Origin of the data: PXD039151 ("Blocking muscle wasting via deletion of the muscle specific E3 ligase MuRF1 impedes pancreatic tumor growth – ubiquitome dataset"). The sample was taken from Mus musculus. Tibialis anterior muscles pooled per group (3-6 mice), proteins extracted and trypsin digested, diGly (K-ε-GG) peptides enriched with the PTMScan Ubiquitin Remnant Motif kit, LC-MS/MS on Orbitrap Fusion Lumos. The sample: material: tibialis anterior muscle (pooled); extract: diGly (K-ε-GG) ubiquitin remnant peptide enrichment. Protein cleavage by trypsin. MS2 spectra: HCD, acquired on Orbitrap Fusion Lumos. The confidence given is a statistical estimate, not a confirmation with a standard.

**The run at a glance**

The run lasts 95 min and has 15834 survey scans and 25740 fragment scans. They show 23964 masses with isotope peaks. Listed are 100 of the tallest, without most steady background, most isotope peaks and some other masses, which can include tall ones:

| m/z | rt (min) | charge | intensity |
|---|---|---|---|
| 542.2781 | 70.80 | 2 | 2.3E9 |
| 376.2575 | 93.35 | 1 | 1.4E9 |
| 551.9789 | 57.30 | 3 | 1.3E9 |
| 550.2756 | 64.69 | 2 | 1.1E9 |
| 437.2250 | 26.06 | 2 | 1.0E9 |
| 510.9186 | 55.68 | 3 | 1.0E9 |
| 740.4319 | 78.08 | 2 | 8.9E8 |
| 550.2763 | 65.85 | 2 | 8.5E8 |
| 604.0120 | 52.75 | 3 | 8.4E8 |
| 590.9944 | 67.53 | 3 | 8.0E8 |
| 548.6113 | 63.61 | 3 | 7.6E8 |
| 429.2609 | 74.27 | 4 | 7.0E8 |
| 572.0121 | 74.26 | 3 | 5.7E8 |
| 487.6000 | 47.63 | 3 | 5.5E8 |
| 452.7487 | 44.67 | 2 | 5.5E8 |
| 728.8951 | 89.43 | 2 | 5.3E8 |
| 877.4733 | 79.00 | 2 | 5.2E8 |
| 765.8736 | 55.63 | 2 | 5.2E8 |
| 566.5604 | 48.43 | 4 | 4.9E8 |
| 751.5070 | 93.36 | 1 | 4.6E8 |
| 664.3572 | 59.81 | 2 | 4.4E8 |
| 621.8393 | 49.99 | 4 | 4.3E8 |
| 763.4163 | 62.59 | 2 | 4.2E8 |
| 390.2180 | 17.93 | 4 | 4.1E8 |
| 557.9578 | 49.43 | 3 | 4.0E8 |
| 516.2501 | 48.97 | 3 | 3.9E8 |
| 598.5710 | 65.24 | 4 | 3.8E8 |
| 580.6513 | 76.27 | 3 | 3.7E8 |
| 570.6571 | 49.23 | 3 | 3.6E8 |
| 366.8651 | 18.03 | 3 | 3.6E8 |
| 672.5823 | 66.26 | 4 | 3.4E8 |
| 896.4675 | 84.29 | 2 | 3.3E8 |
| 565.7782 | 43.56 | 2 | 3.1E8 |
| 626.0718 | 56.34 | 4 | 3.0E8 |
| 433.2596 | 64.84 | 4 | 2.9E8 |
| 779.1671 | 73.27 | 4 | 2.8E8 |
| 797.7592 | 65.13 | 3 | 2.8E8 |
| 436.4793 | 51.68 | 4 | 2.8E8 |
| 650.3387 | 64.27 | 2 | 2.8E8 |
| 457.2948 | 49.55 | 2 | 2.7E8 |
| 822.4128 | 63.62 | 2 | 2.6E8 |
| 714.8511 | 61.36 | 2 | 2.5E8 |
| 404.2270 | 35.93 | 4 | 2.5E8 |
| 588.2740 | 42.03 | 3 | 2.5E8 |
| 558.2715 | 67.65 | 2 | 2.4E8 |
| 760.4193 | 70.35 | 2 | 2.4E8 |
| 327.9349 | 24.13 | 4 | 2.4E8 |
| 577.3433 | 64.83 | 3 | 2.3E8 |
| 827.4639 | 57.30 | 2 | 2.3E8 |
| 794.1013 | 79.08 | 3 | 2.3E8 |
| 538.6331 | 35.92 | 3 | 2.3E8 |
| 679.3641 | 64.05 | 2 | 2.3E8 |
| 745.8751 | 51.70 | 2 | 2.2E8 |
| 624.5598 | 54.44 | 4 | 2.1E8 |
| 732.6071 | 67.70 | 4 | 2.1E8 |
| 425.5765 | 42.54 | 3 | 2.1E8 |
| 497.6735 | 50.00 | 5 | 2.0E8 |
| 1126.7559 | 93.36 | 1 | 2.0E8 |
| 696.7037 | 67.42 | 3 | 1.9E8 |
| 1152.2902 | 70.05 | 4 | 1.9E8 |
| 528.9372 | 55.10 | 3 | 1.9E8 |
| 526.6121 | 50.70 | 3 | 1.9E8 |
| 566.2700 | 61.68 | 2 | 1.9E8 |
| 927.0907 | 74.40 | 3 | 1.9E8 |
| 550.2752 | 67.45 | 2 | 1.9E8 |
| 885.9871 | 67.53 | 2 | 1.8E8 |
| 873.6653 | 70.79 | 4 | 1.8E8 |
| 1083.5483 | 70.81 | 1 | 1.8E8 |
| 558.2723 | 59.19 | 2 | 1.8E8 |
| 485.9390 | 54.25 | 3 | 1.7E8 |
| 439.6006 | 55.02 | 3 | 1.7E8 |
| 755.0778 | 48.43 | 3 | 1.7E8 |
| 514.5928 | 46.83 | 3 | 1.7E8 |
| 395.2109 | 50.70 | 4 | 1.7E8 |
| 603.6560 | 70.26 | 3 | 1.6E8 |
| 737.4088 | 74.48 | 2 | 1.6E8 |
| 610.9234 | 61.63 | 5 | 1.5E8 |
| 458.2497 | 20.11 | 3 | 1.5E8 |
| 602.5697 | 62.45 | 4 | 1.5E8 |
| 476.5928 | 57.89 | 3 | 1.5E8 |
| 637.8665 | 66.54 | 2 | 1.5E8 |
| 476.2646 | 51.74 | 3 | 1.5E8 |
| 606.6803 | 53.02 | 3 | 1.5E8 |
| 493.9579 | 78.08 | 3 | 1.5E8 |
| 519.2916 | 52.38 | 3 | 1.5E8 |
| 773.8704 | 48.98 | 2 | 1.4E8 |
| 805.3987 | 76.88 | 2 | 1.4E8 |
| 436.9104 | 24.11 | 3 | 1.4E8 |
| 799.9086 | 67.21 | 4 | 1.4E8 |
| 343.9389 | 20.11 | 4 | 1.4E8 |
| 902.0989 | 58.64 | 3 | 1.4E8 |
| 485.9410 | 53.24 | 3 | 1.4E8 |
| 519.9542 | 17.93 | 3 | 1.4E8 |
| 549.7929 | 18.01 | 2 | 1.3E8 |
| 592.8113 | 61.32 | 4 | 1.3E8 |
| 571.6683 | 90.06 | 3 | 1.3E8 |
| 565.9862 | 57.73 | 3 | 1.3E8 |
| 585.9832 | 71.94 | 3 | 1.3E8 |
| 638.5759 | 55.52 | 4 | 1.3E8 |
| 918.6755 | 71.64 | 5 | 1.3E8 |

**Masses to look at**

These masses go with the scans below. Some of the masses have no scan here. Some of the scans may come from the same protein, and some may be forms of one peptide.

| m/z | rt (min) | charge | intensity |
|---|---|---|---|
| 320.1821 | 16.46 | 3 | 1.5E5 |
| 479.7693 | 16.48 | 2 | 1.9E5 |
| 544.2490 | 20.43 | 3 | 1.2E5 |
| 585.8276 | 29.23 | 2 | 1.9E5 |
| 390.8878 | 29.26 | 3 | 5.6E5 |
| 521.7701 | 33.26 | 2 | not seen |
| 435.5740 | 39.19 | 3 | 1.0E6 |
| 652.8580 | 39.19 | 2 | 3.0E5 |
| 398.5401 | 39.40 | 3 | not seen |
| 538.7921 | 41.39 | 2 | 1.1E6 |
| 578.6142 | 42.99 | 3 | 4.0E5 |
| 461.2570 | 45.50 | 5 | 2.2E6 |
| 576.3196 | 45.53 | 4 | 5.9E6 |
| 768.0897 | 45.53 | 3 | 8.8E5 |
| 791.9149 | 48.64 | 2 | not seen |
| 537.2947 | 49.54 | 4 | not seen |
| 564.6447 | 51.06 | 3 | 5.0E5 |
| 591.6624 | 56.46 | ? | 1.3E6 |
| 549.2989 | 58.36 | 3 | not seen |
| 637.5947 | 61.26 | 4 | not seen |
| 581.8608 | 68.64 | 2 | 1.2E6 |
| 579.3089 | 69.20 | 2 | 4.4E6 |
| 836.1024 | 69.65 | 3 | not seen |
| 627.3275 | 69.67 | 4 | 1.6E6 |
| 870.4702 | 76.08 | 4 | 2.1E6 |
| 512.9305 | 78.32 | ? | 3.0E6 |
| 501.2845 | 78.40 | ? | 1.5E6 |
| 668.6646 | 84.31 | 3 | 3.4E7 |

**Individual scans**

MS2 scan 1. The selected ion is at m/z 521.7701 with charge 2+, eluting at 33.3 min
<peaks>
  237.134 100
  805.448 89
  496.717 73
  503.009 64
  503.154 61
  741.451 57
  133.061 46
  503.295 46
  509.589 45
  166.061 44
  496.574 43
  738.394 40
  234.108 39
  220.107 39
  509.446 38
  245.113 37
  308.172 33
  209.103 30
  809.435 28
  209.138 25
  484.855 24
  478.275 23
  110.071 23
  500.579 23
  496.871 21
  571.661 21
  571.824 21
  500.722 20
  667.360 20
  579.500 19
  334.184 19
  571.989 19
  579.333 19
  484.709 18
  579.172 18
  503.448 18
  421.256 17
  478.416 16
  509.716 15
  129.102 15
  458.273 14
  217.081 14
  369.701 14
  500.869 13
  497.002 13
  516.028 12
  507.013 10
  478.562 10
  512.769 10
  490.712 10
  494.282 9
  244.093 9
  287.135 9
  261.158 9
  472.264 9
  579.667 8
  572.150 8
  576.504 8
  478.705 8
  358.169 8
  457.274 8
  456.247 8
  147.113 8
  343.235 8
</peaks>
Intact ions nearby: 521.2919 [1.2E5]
Peak labels: 110.071 [immonium H]; 133.061 [y1]; 209.103 [b2]; 217.081 [y2-NH3]; 234.108 [y2]; 287.135 [y3-H2O]; 308.172 [b3]; 334.184 [b6(2+)]; 358.169 [y4-H2O]; 369.701 [b7(2+)]; 421.256 [b4]; 512.769 [parent-H2O(2+)]; 667.360 [b6]; 738.394 [b7]; 809.435 [b8]
Sequence: AHVIVM(+15.99)AATN 0.99
From: Transitional endoplasmic reticulum ATPase (Vcp, Q01853)

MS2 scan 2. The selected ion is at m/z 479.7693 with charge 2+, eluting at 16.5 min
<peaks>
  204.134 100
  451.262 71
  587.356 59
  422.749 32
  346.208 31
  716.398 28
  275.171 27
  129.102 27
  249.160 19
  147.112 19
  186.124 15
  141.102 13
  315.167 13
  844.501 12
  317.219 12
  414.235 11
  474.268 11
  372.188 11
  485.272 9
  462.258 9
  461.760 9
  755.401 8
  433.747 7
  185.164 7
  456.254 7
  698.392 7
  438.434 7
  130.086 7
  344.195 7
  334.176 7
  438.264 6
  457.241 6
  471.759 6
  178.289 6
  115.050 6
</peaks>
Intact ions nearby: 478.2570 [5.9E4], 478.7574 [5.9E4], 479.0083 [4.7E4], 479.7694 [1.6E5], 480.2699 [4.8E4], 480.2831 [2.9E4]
Peak labels: 129.102 [y1-H2O]; 130.086 [y1-NH3]; 147.112 [y1]; 186.124 [y2-H2O]; 204.134 [y2]; 275.171 [y3]; 334.176 [b5-NH3(2+)]; 344.195 [a2]; 346.208 [y4]; 372.188 [b2]; 457.241 [y5-NH3]; 474.268 [y5]; 485.272 [b3]; 587.356 [y6]; 698.392 [y7-H2O]; 716.398 [y7]; 755.401 [b6]
Sequence: K(+114.04)ELQAAGK 0.99
From: Glucose-6-phosphate isomerase (Gpi, P06745)

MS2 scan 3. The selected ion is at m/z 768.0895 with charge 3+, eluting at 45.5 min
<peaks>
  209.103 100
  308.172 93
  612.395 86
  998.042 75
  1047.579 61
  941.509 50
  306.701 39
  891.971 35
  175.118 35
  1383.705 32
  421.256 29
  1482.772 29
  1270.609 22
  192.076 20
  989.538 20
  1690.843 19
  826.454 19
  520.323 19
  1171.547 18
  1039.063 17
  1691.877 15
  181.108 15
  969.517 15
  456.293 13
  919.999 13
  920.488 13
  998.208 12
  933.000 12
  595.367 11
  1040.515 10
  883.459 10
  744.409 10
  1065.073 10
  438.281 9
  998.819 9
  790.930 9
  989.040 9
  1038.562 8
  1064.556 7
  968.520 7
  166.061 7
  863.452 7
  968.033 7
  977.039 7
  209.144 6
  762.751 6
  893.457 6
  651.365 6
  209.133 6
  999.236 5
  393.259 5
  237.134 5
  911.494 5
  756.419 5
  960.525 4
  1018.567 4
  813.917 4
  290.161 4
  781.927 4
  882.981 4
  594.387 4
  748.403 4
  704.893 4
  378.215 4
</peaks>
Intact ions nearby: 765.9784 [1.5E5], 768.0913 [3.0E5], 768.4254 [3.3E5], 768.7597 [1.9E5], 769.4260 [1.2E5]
Compared with scan 1, the neutral mass is about 1259.72 Da heavier. The peaks in common include that scan's b2, b3 and b4.
Peak labels: 175.118 [y1]; 181.108 [a2]; 209.103 [b2]; 237.134 [internal HV]; 290.161 [b3-H2O]; 306.701 [y5(2+)]; 308.172 [b3]; 393.259 [a4]; 421.256 [b4]; 438.281 [internal PALR]; 520.323 [b5]; 595.367 [y5-NH3]; 612.395 [y5]; 651.365 [b6]; 704.893 [y12(2+)]; 744.409 [y20(3+)]; 781.927 [y14-H2O(2+)]; 790.930 [y14(2+)]; 826.454 [y15(2+)]; 882.981 [y16-H2O(2+)]; 883.459 [y16-NH3(2+)]; 891.971 [y16(2+)]; 933.000 [y17-NH3(2+)]; 941.509 [y17(2+)]; 989.040 [y18-H2O(2+)]; 989.538 [y18-NH3(2+)]; 998.042 [y18(2+)]; 1038.562 [y19-H2O(2+)]; 1039.063 [y19-NH3(2+)]; 1047.579 [y19(2+)]; 1064.556 [b20(2+)]; 1690.843 [b16]
Sequence: AHVIVMAATNRPNSIDPALRR 0.90
From: Transitional endoplasmic reticulum ATPase (Vcp, Q01853)

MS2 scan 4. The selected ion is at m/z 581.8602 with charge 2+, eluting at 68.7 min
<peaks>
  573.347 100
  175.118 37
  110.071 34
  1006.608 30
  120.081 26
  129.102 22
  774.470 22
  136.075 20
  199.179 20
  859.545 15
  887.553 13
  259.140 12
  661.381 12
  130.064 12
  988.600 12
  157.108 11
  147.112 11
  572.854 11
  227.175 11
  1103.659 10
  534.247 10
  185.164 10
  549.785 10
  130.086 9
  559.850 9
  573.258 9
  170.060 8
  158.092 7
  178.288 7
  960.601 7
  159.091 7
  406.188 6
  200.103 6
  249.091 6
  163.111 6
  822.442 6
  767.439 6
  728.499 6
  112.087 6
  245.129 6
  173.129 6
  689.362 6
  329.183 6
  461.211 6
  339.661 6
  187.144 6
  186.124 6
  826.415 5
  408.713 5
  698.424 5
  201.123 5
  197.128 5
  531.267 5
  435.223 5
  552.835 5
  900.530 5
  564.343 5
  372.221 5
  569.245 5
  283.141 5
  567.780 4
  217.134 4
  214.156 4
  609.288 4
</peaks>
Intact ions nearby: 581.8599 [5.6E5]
Peak labels: 112.087 [immonium R-NH3]; 120.081 [immonium F]; 157.108 [y1-H2O]; 158.092 [y1-NH3]; 175.118 [y1]; 199.179 [internal IL-CO]; 227.175 [internal IL]; 245.129 [internal MI]; 259.140 [y2-NH3]; 372.221 [y3-NH3]; 435.223 [b3]; 531.267 [b4-NH3]; 572.854 [parent-H2O(2+)]; 573.347 [parent-NH3(2+)]; 661.381 [b5]; 728.499 [y6]; 774.470 [b6]; 859.545 [y7]; 887.553 [b7]; 960.601 [a8]; 988.600 [b8]; 1006.608 [y8]
Sequence: RFMILLLTR 0.99
From: GTPase IMAP family member 4 (Gimap4, Q99JY3)

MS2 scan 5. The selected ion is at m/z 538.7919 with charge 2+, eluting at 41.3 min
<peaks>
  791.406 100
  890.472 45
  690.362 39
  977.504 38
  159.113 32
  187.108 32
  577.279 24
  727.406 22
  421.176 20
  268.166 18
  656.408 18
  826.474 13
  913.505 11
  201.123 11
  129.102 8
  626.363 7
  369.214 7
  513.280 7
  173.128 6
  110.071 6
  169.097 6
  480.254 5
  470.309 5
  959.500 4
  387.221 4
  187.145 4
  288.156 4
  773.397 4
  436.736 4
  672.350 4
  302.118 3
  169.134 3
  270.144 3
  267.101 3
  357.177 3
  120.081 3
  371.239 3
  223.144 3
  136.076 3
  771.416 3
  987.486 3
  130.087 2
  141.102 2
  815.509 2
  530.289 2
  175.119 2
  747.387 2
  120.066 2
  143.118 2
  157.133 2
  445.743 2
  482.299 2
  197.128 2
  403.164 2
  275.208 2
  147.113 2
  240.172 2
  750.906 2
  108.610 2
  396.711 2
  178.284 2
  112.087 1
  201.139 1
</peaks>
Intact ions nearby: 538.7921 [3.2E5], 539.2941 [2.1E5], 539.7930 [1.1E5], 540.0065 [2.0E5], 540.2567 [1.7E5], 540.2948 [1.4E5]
Peak labels: 112.087 [immonium R-NH3]; 120.066 [y1]; 159.113 [a2]; 169.097 [b2-H2O]; 173.128 [internal VT-CO]; 187.108 [b2]; 201.123 [internal VT]; 268.166 [b3-H2O]; 270.144 [internal SVT-H2O]; 288.156 [internal SVT]; 302.118 [internal P(+15.99)GM]; 369.214 [b4-H2O]; 371.239 [internal TIR]; 387.221 [b4]; 403.164 [y4-H2O]; 421.176 [y4]; 436.736 [y8-H2O(2+)]; 445.743 [y8(2+)]; 470.309 [internal VTIR]; 480.254 [y9-H2O(2+)]; 482.299 [b5-H2O]; 530.289 [parent-NH3(2+)]; 577.279 [y5]; 656.408 [b6]; 672.350 [y6-H2O]; 690.362 [y6]; 773.397 [y7-H2O]; 791.406 [y7]; 826.474 [b8]; 890.472 [y8]; 959.500 [y9-H2O]; 977.504 [y9]
Sequence: VSVTIRP(+15.99)GMT 0.80; or VSVTIRPGM(+15.99)T 0.20
Positional isomers that this scan does not fully resolve.
From: D-dopachrome decarboxylase (Ddt, O35215)

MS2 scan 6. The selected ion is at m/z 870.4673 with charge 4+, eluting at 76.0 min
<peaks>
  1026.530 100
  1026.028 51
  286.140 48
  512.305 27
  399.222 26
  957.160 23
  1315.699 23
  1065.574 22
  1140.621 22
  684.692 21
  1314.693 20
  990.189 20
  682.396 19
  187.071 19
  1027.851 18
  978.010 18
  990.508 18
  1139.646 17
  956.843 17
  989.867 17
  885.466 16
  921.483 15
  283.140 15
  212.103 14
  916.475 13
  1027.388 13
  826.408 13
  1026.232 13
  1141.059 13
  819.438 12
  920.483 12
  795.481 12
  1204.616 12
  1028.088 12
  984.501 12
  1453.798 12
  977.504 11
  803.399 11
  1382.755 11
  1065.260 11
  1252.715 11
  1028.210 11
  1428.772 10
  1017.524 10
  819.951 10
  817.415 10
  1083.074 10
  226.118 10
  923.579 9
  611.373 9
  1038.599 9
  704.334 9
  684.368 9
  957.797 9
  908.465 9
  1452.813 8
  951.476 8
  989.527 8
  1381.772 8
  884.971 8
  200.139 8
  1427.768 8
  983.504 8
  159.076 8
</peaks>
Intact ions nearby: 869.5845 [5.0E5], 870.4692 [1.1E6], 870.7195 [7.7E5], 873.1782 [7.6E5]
Peak labels: 159.076 [a2]; 187.071 [b2]; 286.140 [b3]; 399.222 [b4]; 512.305 [b5]; 611.373 [b6]; 682.396 [y6]; 684.692 [y19(3+)]; 795.481 [y7]; 803.399 [y22(3+)]; 819.438 [y15(2+)]; 884.971 [y16(2+)]; 885.466 [y16(2+) isotope]; 920.483 [y17(2+)]; 921.483 [b17(2+)]; 923.579 [y8]; 956.843 [y26(3+)]; 978.010 [y18(2+)]; 989.867 [b28(3+)]; 1017.524 [y19-H2O(2+)]; 1026.530 [y19(2+)]; 1038.599 [y9]; 1065.260 [y29(3+)]; 1083.074 [y20(2+)]; 1139.646 [y10]; 1204.616 [y22(2+)]; 1252.715 [y11]; 1314.693 [b12]; 1315.699 [b12 isotope]; 1381.772 [y12]; 1427.768 [b13]; 1428.772 [b13 isotope]; 1452.813 [y13]
Sequence: DAVLLVFANKQDLPN(+0.98)AMNAAEITDKLGLHSLR 0.75; or DAVLLVFANKQ(+0.98)DLPNAMNAAEITDKLGLHSLR 0.10; or DAVLLVFANKQDLPNAMN(+0.98)AAEITDKLGLHSLR 0.05
Positional isomers that this scan does not fully resolve.
From: ADP-ribosylation factor 1 (Arf1, P84078) (or a close relative)

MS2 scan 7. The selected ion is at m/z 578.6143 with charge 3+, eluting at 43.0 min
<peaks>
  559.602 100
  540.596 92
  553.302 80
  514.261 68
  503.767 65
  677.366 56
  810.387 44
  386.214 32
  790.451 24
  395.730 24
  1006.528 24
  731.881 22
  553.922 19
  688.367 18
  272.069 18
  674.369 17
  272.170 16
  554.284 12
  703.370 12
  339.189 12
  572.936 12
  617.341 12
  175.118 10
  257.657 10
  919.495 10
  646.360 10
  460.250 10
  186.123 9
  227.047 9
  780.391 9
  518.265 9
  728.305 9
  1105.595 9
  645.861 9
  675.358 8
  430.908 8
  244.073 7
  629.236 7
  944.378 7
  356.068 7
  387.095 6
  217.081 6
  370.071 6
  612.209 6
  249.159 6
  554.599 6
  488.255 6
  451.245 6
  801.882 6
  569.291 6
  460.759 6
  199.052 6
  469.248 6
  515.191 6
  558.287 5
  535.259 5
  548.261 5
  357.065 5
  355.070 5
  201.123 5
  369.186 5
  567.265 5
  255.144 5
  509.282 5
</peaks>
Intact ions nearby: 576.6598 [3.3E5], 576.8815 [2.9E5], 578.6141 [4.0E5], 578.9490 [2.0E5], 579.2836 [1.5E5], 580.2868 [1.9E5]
Peak labels: 175.118 [y1]; 339.189 [b6(2+)]; 395.730 [b7(2+)]; 451.245 [b8-H2O(2+)]; 460.250 [b8(2+)]; 503.767 [b9(2+)]; 572.936 [parent-NH3(3+)]; 677.366 [b6]; 728.305 [y5]; 780.391 [y13-H2O(2+)]; 790.451 [b7]; 919.495 [b8]; 944.378 [y7]; 1006.528 [b9]
Sequence: (+42.01)-NRPAPVIESYENM(+15.99)R 0.45; or (+42.01)-NRPAPVEISYENM(+15.99)R 0.30; or something unlisted 0.25
The peaks leave doubt about the order of one residue pair.

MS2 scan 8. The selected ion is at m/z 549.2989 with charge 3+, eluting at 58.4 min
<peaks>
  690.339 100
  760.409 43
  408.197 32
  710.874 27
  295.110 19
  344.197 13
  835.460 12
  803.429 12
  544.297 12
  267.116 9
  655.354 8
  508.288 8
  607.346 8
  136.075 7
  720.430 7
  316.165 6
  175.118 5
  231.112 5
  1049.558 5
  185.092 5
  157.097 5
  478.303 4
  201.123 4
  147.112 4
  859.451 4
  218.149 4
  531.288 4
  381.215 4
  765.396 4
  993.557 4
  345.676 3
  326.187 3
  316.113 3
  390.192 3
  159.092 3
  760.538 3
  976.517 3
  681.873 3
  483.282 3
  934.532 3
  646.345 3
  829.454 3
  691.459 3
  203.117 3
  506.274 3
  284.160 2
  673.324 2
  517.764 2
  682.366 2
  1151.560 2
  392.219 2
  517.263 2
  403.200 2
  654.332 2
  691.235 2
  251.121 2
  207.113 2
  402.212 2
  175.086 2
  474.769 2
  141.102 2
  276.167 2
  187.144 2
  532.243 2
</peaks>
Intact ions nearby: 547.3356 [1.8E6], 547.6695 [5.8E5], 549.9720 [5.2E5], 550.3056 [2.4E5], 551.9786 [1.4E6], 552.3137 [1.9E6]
Peak labels: 147.112 [y1]; 157.097 [a2]; 185.092 [b2]; 201.123 [y2-NH3]; 218.149 [y2]; 284.160 [b3]; 478.303 [y4]; 607.346 [y5]; 646.345 [y10(2+)]; 681.873 [y11(2+)]; 720.430 [y6]; 835.460 [y7]; 934.532 [y8]; 1049.558 [y9]; 1151.560 [b10-NH3]
Sequence: SPVAK(+114.04)DVDLEFLAK 0.99
From: Transitional endoplasmic reticulum ATPase (Vcp, Q01853)

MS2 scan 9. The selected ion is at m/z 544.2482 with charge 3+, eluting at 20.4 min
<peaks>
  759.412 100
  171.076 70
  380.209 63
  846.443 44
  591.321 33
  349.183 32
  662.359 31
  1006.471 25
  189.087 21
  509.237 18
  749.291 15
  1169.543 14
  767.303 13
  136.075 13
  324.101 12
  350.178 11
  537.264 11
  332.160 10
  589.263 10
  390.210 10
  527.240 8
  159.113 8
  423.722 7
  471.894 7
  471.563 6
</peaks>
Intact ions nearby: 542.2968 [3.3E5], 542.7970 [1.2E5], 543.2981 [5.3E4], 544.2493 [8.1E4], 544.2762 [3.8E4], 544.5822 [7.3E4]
Peak labels: none
Sequence: no peptide assigned

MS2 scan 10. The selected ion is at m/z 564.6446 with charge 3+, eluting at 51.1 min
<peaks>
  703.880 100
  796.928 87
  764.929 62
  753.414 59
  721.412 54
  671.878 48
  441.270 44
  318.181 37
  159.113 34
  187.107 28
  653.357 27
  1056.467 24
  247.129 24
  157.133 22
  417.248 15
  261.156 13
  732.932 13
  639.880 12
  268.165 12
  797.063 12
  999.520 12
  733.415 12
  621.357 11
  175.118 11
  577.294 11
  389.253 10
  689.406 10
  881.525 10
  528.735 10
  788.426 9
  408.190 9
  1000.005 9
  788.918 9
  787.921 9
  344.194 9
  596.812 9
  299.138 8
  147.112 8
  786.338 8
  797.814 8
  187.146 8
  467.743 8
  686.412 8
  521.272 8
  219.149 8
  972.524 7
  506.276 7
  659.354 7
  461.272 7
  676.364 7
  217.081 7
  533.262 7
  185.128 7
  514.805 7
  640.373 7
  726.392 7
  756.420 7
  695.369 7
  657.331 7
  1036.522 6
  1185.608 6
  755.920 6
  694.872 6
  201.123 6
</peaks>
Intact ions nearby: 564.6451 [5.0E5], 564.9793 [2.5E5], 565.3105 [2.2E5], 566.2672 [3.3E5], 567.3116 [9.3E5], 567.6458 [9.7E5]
Peak labels: 147.112 [y1]; 159.113 [a2]; 187.107 [b2]; 261.156 [y2]; 268.165 [b3-H2O]; 344.194 [y3-CH4SO]; 408.190 [y3]; 521.272 [y4]; 596.812 [y10(2+)]; 621.357 [y11-CH4SO(2+)]; 653.357 [y11(2+)]; 671.878 [y12-CH4SO(2+)]; 694.872 [y12-H2O(2+)]; 695.369 [y12-NH3(2+)]; 703.880 [y12(2+)]; 721.412 [y13-CH4SO(2+)]; 753.414 [y13(2+)]; 764.929 [y14-CH4SO(2+)]; 787.921 [y14-H2O(2+)]; 788.426 [y14-H2O(2+) isotope]; 796.928 [y14(2+)]; 1036.522 [y9]
Sequence: VSVTIRPGM(+15.99)TLLM(+15.99)NK 0.99
From: D-dopachrome decarboxylase (Ddt, O35215)

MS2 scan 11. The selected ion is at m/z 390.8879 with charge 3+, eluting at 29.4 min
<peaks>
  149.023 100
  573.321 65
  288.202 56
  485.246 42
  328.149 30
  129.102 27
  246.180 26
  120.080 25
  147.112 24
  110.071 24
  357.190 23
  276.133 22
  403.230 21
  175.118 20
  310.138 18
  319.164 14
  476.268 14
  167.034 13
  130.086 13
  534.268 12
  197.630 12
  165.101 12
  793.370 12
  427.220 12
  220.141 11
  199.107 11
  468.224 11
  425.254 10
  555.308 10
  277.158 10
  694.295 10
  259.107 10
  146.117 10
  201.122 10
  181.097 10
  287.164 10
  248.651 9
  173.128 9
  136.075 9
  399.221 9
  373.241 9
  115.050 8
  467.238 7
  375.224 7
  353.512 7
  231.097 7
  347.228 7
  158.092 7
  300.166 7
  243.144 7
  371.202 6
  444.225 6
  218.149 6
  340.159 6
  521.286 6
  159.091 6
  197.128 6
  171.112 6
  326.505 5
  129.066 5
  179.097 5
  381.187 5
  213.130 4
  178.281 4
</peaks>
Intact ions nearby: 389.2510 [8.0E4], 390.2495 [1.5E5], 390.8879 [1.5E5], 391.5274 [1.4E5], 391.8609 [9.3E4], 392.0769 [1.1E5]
Peak labels: 129.102 [y1-H2O]; 130.086 [y1-NH3]; 147.112 [y1]; 179.097 [b2(2+)]; 246.180 [y2]; 287.164 [y5(2+)]; 310.138 [internal PTE-H2O]; 328.149 [internal PTE]; 340.159 [b2-NH3]; 357.190 [b2]; 375.224 [y3]; 399.221 [y7-NH3(2+)]; 467.238 [b3-H2O]; 468.224 [b3-NH3]; 476.268 [y4]; 485.246 [b3]; 555.308 [y5-H2O]; 573.321 [y5]
Sequence: NK(+114.04)QIPTEVK 0.99
From: FUN14 domain-containing protein 2 (Fundc2, Q9D6K8)

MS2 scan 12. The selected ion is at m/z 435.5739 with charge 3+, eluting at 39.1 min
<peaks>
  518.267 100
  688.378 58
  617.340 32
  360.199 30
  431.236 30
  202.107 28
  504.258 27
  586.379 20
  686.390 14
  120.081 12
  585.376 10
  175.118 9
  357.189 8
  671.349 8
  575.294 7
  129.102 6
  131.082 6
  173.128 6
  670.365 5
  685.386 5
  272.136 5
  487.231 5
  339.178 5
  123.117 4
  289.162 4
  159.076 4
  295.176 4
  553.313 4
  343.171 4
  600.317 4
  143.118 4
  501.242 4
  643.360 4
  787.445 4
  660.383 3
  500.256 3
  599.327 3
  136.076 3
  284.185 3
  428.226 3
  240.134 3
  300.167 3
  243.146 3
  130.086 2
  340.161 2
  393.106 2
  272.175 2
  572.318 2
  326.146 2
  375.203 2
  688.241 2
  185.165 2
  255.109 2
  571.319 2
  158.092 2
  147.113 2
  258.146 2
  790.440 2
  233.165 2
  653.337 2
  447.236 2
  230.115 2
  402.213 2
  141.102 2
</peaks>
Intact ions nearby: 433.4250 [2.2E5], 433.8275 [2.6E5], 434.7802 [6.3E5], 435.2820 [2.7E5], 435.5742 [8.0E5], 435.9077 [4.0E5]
Peak labels: 120.081 [immonium F]; 131.082 [internal SA-CO]; 158.092 [y1-NH3]; 159.076 [internal SA]; 175.118 [y1]; 230.115 [internal SAA]; 240.134 [internal AVS-H2O]; 258.146 [internal AVS]; 272.136 [y2-NH3]; 289.162 [y2]; 300.167 [b4-H2O(2+)]; 339.178 [b2-H2O]; 340.161 [b2-NH3]; 343.171 [y3-NH3]; 357.189 [b2]; 360.199 [y3]; 375.203 [internal NFI]; 431.236 [y4]; 487.231 [b3-NH3]; 500.256 [y5-H2O]; 501.242 [y5-NH3]; 504.258 [b3]; 518.267 [y5]; 599.327 [b4-H2O]; 600.317 [b4-NH3]; 617.340 [b4]; 660.383 [a5]; 670.365 [b5-H2O]; 671.349 [b5-NH3]; 688.378 [b5]; 787.445 [b6]
Sequence: K(+114.04)NFIAVSAANR 0.99
From: Myosin light chain kinase 2, skeletal/cardiac muscle (Mylk2, Q8VCR8)

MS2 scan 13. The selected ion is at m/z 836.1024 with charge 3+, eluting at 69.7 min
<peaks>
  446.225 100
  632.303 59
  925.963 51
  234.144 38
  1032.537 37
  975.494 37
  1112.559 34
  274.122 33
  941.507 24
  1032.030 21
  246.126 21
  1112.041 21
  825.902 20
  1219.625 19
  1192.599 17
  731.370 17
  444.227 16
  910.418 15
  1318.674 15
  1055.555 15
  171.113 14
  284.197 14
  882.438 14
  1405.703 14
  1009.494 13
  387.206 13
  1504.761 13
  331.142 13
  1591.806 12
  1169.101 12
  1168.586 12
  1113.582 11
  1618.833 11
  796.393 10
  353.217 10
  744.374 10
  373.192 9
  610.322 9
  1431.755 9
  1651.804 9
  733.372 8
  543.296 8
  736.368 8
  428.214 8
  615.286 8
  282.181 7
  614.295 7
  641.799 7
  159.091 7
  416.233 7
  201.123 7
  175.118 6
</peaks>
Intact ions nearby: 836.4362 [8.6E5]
Peak labels: 159.091 [immonium W]; 171.113 [b2]; 201.123 [internal SI]; 234.144 [y2]; 246.126 [internal IC(+57.02)-CO]; 274.122 [internal IC(+57.02)]; 284.197 [b3]; 373.192 [internal C(+57.02)LV]; 387.206 [internal IIC(+57.02)]; 416.233 [a4]; 428.214 [y4-H2O]; 444.227 [b4]; 446.225 [y4]; 614.295 [y5-H2O]; 632.303 [y5]; 731.370 [y6]; 744.374 [y13(2+)]; 825.902 [y14(2+)]; 882.438 [y15(2+)]; 925.963 [y16(2+)]; 941.507 [y8]; 975.494 [y17(2+)]; 1032.030 [y18(2+)]; 1032.537 [y18(2+) isotope]; 1055.555 [y9]; 1112.041 [y19(2+)]; 1168.586 [y20(2+)]; 1192.599 [y10]
Sequence: GIIC(+57.02)LVSIYGTHHNPIVWPDSK 0.99
From: Cytochrome P450, family 4, subfamily f, polypeptide 39 (Cyp4f39, Q8BGU0)

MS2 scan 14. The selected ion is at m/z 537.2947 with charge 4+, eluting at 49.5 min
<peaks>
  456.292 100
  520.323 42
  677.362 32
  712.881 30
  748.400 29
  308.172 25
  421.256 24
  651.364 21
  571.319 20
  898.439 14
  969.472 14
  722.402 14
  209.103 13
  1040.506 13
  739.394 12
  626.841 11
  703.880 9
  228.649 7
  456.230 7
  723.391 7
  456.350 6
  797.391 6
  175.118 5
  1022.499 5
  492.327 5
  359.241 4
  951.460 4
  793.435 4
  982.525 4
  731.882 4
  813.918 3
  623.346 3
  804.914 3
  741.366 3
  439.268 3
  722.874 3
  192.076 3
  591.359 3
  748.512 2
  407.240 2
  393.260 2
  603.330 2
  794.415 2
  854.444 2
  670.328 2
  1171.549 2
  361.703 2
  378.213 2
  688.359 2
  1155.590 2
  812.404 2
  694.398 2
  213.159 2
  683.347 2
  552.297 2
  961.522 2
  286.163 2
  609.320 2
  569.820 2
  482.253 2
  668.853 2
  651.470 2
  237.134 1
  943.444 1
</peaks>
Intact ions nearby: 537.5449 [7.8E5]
Compared with scan 3, this peptide measures about 156.10 Da lighter. Shared peaks include that scan's b2, b3, b4, b5, b6 and y1. Shifted by that mass, divided by the ion's charge: scan 3's y5 to 456.292 (y4 here), y5(2+) to 228.649 (y4(2+) here), y12(2+) to 626.841 (y11(2+) here), y14(2+) to 712.881 (y13(2+) here), y15(2+) to 748.400 (y14(2+) here).
Peak labels: 175.118 [y1]; 209.103 [b2]; 213.159 [internal VI]; 228.649 [y4(2+)]; 237.134 [internal HV]; 286.163 [y5(2+)]; 308.172 [b3]; 359.241 [y3]; 361.703 [b7(2+)]; 393.260 [a4]; 421.256 [b4]; 439.268 [y4-NH3]; 456.292 [y4]; 492.327 [a5]; 520.323 [b5]; 569.820 [y10(2+)]; 571.319 [y5]; 626.841 [y11(2+)]; 651.364 [b6]; 668.853 [y12-NH3(2+)]; 677.362 [y12(2+)]; 688.359 [b13(2+)]; 703.880 [y13-H2O(2+)]; 712.881 [y13(2+)]; 722.402 [b7]; 722.874 [b14-H2O(2+)]; 731.882 [b14(2+)]; 739.394 [y14-H2O(2+)]; 748.400 [y14(2+)]; 793.435 [b8]; 804.914 [y15-H2O(2+)]; 813.918 [y15(2+)]; 854.444 [y16-H2O(2+)]; 982.525 [y9]
Sequence: AHVIVMAATNRPNSIDPALR 0.99
From: Transitional endoplasmic reticulum ATPase (Vcp, Q01853)

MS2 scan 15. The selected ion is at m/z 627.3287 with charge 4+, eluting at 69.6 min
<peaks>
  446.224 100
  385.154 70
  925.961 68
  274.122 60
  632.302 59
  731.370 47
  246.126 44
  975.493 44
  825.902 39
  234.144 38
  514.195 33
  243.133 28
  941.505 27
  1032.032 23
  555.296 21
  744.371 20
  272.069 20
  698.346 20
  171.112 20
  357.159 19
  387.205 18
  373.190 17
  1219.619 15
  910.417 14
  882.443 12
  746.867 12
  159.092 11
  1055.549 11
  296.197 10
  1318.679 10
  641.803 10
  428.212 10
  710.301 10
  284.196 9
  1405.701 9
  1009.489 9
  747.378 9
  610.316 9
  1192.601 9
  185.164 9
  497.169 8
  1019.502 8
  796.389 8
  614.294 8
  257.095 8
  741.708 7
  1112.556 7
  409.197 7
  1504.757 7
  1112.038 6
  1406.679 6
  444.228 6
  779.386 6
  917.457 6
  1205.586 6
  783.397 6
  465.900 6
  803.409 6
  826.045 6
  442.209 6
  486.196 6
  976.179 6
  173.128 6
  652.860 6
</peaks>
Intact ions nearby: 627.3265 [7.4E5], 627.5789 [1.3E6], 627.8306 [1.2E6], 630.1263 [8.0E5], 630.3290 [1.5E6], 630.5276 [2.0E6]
Same neutral mass as scan 13, in a different charge state and at about the same time. The peaks in common include that scan's y9, y10, y13(2+), y14(2+), y15(2+), y16(2+), y17(2+) and y18(2+).
Peak labels: 159.092 [immonium W]; 171.112 [b2]; 234.144 [y2]; 246.126 [internal IC(+57.02)-CO]; 274.122 [internal IC(+57.02)]; 284.196 [b3]; 373.190 [internal C(+57.02)LV]; 387.205 [internal IIC(+57.02)]; 428.212 [y4-H2O]; 444.228 [b4]; 446.224 [y4]; 486.196 [internal WPDS]; 614.294 [y5-H2O]; 632.302 [y5]; 731.370 [y6]; 741.708 [y19(3+)]; 744.371 [y13(2+)]; 783.397 [b14(2+)]; 825.902 [y14(2+)]; 882.443 [y15(2+)]; 925.961 [y16(2+)]; 941.505 [y8]; 975.493 [y17(2+)]; 1032.032 [y18(2+)]; 1055.549 [y9]; 1192.601 [y10]
Sequence: GIIC(+57.02)LVSIYGTHHNPIVWPDSK 0.99
From: Cytochrome P450, family 4, subfamily f, polypeptide 39 (Cyp4f39, Q8BGU0)

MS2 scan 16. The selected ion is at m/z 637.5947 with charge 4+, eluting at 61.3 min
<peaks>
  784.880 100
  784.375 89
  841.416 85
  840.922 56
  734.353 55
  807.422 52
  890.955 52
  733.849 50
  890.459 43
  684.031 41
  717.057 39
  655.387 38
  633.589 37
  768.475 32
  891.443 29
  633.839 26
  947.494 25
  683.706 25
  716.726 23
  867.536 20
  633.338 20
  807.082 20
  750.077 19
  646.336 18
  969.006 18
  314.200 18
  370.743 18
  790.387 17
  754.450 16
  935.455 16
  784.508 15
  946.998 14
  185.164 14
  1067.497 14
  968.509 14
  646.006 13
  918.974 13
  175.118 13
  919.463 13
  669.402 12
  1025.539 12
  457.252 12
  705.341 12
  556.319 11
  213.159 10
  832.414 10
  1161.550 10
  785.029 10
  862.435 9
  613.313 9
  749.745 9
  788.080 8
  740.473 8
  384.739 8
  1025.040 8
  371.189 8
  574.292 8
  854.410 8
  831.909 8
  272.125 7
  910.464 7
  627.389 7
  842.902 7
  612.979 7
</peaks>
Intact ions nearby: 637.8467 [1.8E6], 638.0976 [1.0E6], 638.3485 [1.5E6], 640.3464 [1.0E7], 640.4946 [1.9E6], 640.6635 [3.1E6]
Peak labels: 457.252 [b4]; 556.319 [b5]; 627.389 [a6]; 633.338 [parent-NH3(4+)]; 633.589 [parent-NH3(4+) isotope]; 633.839 [parent-NH3(4+) 2nd isotope]; 655.387 [b6]; 754.450 [b7]; 831.909 [y15-H2O(2+)]; 832.414 [y15-NH3(2+)]; 840.922 [y15(2+)]; 867.536 [b8]; 946.998 [y17(2+)]; 947.494 [y17(2+) isotope]
Sequence: DGRKVVVLMDLEVM(+15.99)KSAEDVGLK 0.35; or DGRKVVVLM(+15.99)DLEVMKSAEDVGLK 0.25; or something unlisted 0.40
Positional isomers that this scan does not fully resolve.
From: Replication protein A 70 kDa DNA-binding subunit (Rpa1, Q8VEE4), if the peptide is right

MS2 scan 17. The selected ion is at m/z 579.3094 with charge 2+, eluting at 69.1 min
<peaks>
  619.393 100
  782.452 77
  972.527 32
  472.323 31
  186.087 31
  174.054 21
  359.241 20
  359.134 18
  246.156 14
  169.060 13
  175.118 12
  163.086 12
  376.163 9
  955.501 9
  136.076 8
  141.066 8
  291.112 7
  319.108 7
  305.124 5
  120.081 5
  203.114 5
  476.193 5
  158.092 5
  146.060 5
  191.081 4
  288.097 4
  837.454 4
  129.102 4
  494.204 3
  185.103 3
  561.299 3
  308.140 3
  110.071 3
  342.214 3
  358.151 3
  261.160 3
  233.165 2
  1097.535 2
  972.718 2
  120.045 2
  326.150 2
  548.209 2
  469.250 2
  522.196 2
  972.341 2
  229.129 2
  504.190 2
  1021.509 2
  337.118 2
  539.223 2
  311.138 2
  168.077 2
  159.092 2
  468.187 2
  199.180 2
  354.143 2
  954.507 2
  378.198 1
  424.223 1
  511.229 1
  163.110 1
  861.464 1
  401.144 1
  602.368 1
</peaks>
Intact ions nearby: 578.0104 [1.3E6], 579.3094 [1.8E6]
Peak labels: 120.081 [immonium F]; 136.076 [immonium Y]; 158.092 [a2]; 159.092 [immonium W]; 168.077 [b2-H2O]; 169.060 [b2-NH3]; 175.118 [y1]; 186.087 [b2]; 229.129 [y2-NH3]; 233.165 [internal FL-CO]; 246.156 [y2]; 261.160 [internal FL]; 305.124 [internal NW(+3.99)]; 311.138 [internal YF]; 326.150 [internal W(+3.99)Y-CO]; 342.214 [y3-NH3]; 354.143 [internal W(+3.99)Y]; 358.151 [b3-H2O]; 359.134 [b3-NH3]; 359.241 [y3]; 376.163 [b3]; 424.223 [internal YFL]; 468.187 [internal NW(+3.99)Y]; 472.323 [y4]; 511.229 [a4]; 522.196 [b4-NH3]; 539.223 [b4]; 602.368 [y5-NH3]; 619.393 [y5]; 782.452 [y6]; 955.501 [y7-NH3]; 972.527 [y7]
Sequence: ANW(+3.99)YFLLAR 0.90
From: Medium-chain specific acyl-CoA dehydrogenase, mitochondrial (Acadm, P45952)

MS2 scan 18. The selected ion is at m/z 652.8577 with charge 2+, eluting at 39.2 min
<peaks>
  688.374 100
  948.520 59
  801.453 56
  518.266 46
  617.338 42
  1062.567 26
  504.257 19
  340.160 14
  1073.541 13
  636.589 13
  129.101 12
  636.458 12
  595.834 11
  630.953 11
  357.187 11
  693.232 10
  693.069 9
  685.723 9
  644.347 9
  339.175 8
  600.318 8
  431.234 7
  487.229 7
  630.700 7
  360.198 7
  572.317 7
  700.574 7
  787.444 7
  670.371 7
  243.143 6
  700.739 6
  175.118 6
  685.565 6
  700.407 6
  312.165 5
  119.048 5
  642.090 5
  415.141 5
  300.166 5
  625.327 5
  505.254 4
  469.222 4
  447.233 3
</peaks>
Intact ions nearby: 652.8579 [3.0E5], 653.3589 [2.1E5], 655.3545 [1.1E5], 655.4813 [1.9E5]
Same neutral mass as scan 12, in a different charge state and at about the same time. Recurring here: that scan's b3, b4, b5, b6, y1, y3, y4 and y5.
Peak labels: 175.118 [y1]; 300.166 [y6-H2O(2+)]; 339.175 [b2-H2O]; 340.160 [b2-NH3]; 357.187 [b2]; 360.198 [y3]; 431.234 [y4]; 487.229 [b3-NH3]; 504.257 [b3]; 518.266 [y5]; 617.338 [b4]; 644.347 [parent-NH3(2+)]; 688.374 [b5]; 787.444 [b6]; 801.453 [y8]; 948.520 [y9]; 1062.567 [y10]
Sequence: K(+114.04)NFIAVSAANR 0.99
From: Myosin light chain kinase 2, skeletal/cardiac muscle (Mylk2, Q8VCR8)

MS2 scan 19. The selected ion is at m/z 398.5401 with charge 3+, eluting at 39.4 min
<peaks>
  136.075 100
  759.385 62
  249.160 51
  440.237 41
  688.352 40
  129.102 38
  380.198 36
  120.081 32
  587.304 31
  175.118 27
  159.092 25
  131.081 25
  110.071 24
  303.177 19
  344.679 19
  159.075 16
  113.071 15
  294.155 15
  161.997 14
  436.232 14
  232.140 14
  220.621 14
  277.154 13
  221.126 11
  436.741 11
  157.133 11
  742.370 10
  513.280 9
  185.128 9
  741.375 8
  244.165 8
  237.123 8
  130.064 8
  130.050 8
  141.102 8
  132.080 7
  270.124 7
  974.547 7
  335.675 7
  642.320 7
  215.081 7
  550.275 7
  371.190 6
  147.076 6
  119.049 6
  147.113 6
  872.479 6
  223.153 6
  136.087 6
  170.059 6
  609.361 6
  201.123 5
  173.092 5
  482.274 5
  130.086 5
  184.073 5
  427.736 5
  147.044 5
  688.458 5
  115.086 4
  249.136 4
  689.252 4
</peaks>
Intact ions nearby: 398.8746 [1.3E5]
Peak labels: 110.071 [immonium H]; 120.081 [immonium F]; 131.081 [a2]; 136.075 [immonium Y]; 157.133 [internal LA-CO]; 159.075 [b2]; 173.092 [internal AT]; 175.118 [y1]; 185.128 [internal LA]; 220.621 [y3(2+)]; 249.160 [internal YL-CO]; 277.154 [internal YL]; 294.155 [y4(2+)]; 303.177 [y2]; 335.675 [y5-H2O(2+)]; 344.679 [y5(2+)]; 371.190 [y6-H2O(2+)]; 380.198 [y6(2+)]; 427.736 [y7-H2O(2+)]; 436.741 [y7(2+)]; 440.237 [y3]; 587.304 [y4]; 688.352 [y5]; 741.375 [y6-H2O]; 759.385 [y6]; 872.479 [y7]
Sequence: GTYLATFHQR 0.99
From: Eukaryotic translation initiation factor 3 subunit B (Eif3b, Q8JZQ9)

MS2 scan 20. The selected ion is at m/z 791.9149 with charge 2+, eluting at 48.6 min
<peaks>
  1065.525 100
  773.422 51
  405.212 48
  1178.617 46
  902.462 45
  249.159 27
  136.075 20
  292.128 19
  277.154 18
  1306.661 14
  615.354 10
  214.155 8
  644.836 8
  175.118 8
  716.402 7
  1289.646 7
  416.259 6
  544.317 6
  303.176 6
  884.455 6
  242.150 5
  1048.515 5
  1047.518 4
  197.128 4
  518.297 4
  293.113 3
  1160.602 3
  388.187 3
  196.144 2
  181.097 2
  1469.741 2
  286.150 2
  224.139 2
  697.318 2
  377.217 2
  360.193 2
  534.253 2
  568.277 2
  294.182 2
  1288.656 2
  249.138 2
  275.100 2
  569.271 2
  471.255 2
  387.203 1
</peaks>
Peak labels: 136.075 [immonium Y]; 175.118 [y1]; 214.155 [internal QI-CO]; 242.150 [internal QI]; 249.159 [a2]; 275.100 [internal YE-H2O]; 277.154 [b2]; 286.150 [y2-NH3]; 292.128 [internal YQ]; 293.113 [internal YE]; 303.176 [y2]; 377.217 [a3]; 387.203 [b3-H2O]; 388.187 [b3-NH3]; 405.212 [b3]; 416.259 [y3]; 518.297 [b4]; 534.253 [internal QIYE]; 544.317 [y4]; 568.277 [internal YQIY]; 615.354 [y5]; 644.836 [y11-H2O(2+)]; 716.402 [y6]; 773.422 [y7]; 884.455 [y8-H2O]; 902.462 [y8]; 1047.518 [y9-H2O]; 1048.515 [y9-H2O isotope]; 1065.525 [y9]; 1160.602 [y10-H2O]; 1178.617 [y10]; 1288.656 [y11-H2O]; 1289.646 [y11-NH3]; 1306.661 [y11]; 1469.741 [y12]
Sequence: IYQIYEGTAQIQR 0.99
From: Medium-chain specific acyl-CoA dehydrogenase, mitochondrial (Acadm, P45952)

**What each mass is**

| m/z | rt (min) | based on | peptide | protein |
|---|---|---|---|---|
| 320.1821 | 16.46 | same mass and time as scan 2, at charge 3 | K(+114.04)ELQAAGK | Gpi |
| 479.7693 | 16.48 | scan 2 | K(+114.04)ELQAAGK | Gpi |
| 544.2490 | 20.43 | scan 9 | unknown | - |
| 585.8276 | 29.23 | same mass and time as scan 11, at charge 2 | NK(+114.04)QIPTEVK | Fundc2 |
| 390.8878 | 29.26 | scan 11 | NK(+114.04)QIPTEVK | Fundc2 |
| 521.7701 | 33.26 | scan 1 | AHVIVM(+15.99)AATN | Vcp |
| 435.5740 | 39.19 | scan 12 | K(+114.04)NFIAVSAANR | Mylk2 |
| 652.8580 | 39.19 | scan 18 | K(+114.04)NFIAVSAANR | Mylk2 |
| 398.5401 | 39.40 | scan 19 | GTYLATFHQR | Eif3b |
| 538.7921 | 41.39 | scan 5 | VSVTIRP(+15.99)GMT (site uncertain) | Ddt |
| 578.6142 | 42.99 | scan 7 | (+42.01)-NRPAPVIESYENM(+15.99)R (only a guess) | - |
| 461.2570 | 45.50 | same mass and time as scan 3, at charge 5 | AHVIVMAATNRPNSIDPALRR | Vcp |
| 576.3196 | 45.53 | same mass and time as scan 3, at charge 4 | AHVIVMAATNRPNSIDPALRR | Vcp |
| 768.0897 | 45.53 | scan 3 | AHVIVMAATNRPNSIDPALRR | Vcp |
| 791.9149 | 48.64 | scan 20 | IYQIYEGTAQIQR | Acadm |
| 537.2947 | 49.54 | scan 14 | AHVIVMAATNRPNSIDPALR | Vcp |
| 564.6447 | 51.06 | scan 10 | VSVTIRPGM(+15.99)TLLM(+15.99)NK | Ddt |
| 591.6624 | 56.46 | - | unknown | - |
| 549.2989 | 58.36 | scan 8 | SPVAK(+114.04)DVDLEFLAK | Vcp |
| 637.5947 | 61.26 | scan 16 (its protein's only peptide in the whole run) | DGRKVVVLMDLEVM(+15.99)KSAEDVGLK (only a guess) | Rpa1, if the peptide is right (rests on one peptide) |
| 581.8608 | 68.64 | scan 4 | RFMILLLTR | Gimap4 |
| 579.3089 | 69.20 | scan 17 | ANW(+3.99)YFLLAR | Acadm |
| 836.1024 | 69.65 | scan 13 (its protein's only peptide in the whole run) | GIIC(+57.02)LVSIYGTHHNPIVWPDSK | Cyp4f39 (rests on one peptide) |
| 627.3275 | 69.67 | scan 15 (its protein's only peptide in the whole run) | GIIC(+57.02)LVSIYGTHHNPIVWPDSK | Cyp4f39 (rests on one peptide) |
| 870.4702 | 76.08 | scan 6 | DAVLLVFANKQDLPN(+0.98)AMNAAEITDKLGLHSLR (site uncertain) | Arf1 (or a close relative) |
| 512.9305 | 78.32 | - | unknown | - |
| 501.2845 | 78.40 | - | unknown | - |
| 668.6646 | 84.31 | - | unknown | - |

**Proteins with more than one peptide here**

- Scans 1, 3, 8 and 14: 4 peptides of Transitional endoplasmic reticulum ATPase (Vcp, Q01853). These scans cover residues 339-359 and 664-677 of its 806 residues.
- Scans 5 and 10: 2 peptides of D-dopachrome decarboxylase (Ddt, O35215). These scans cover residues 38-52 of its 118 residues.
- Scans 17 and 20: 2 peptides of Medium-chain specific acyl-CoA dehydrogenase, mitochondrial (Acadm, P45952). These scans cover residues 198-206 and 396-408 of its 421 residues.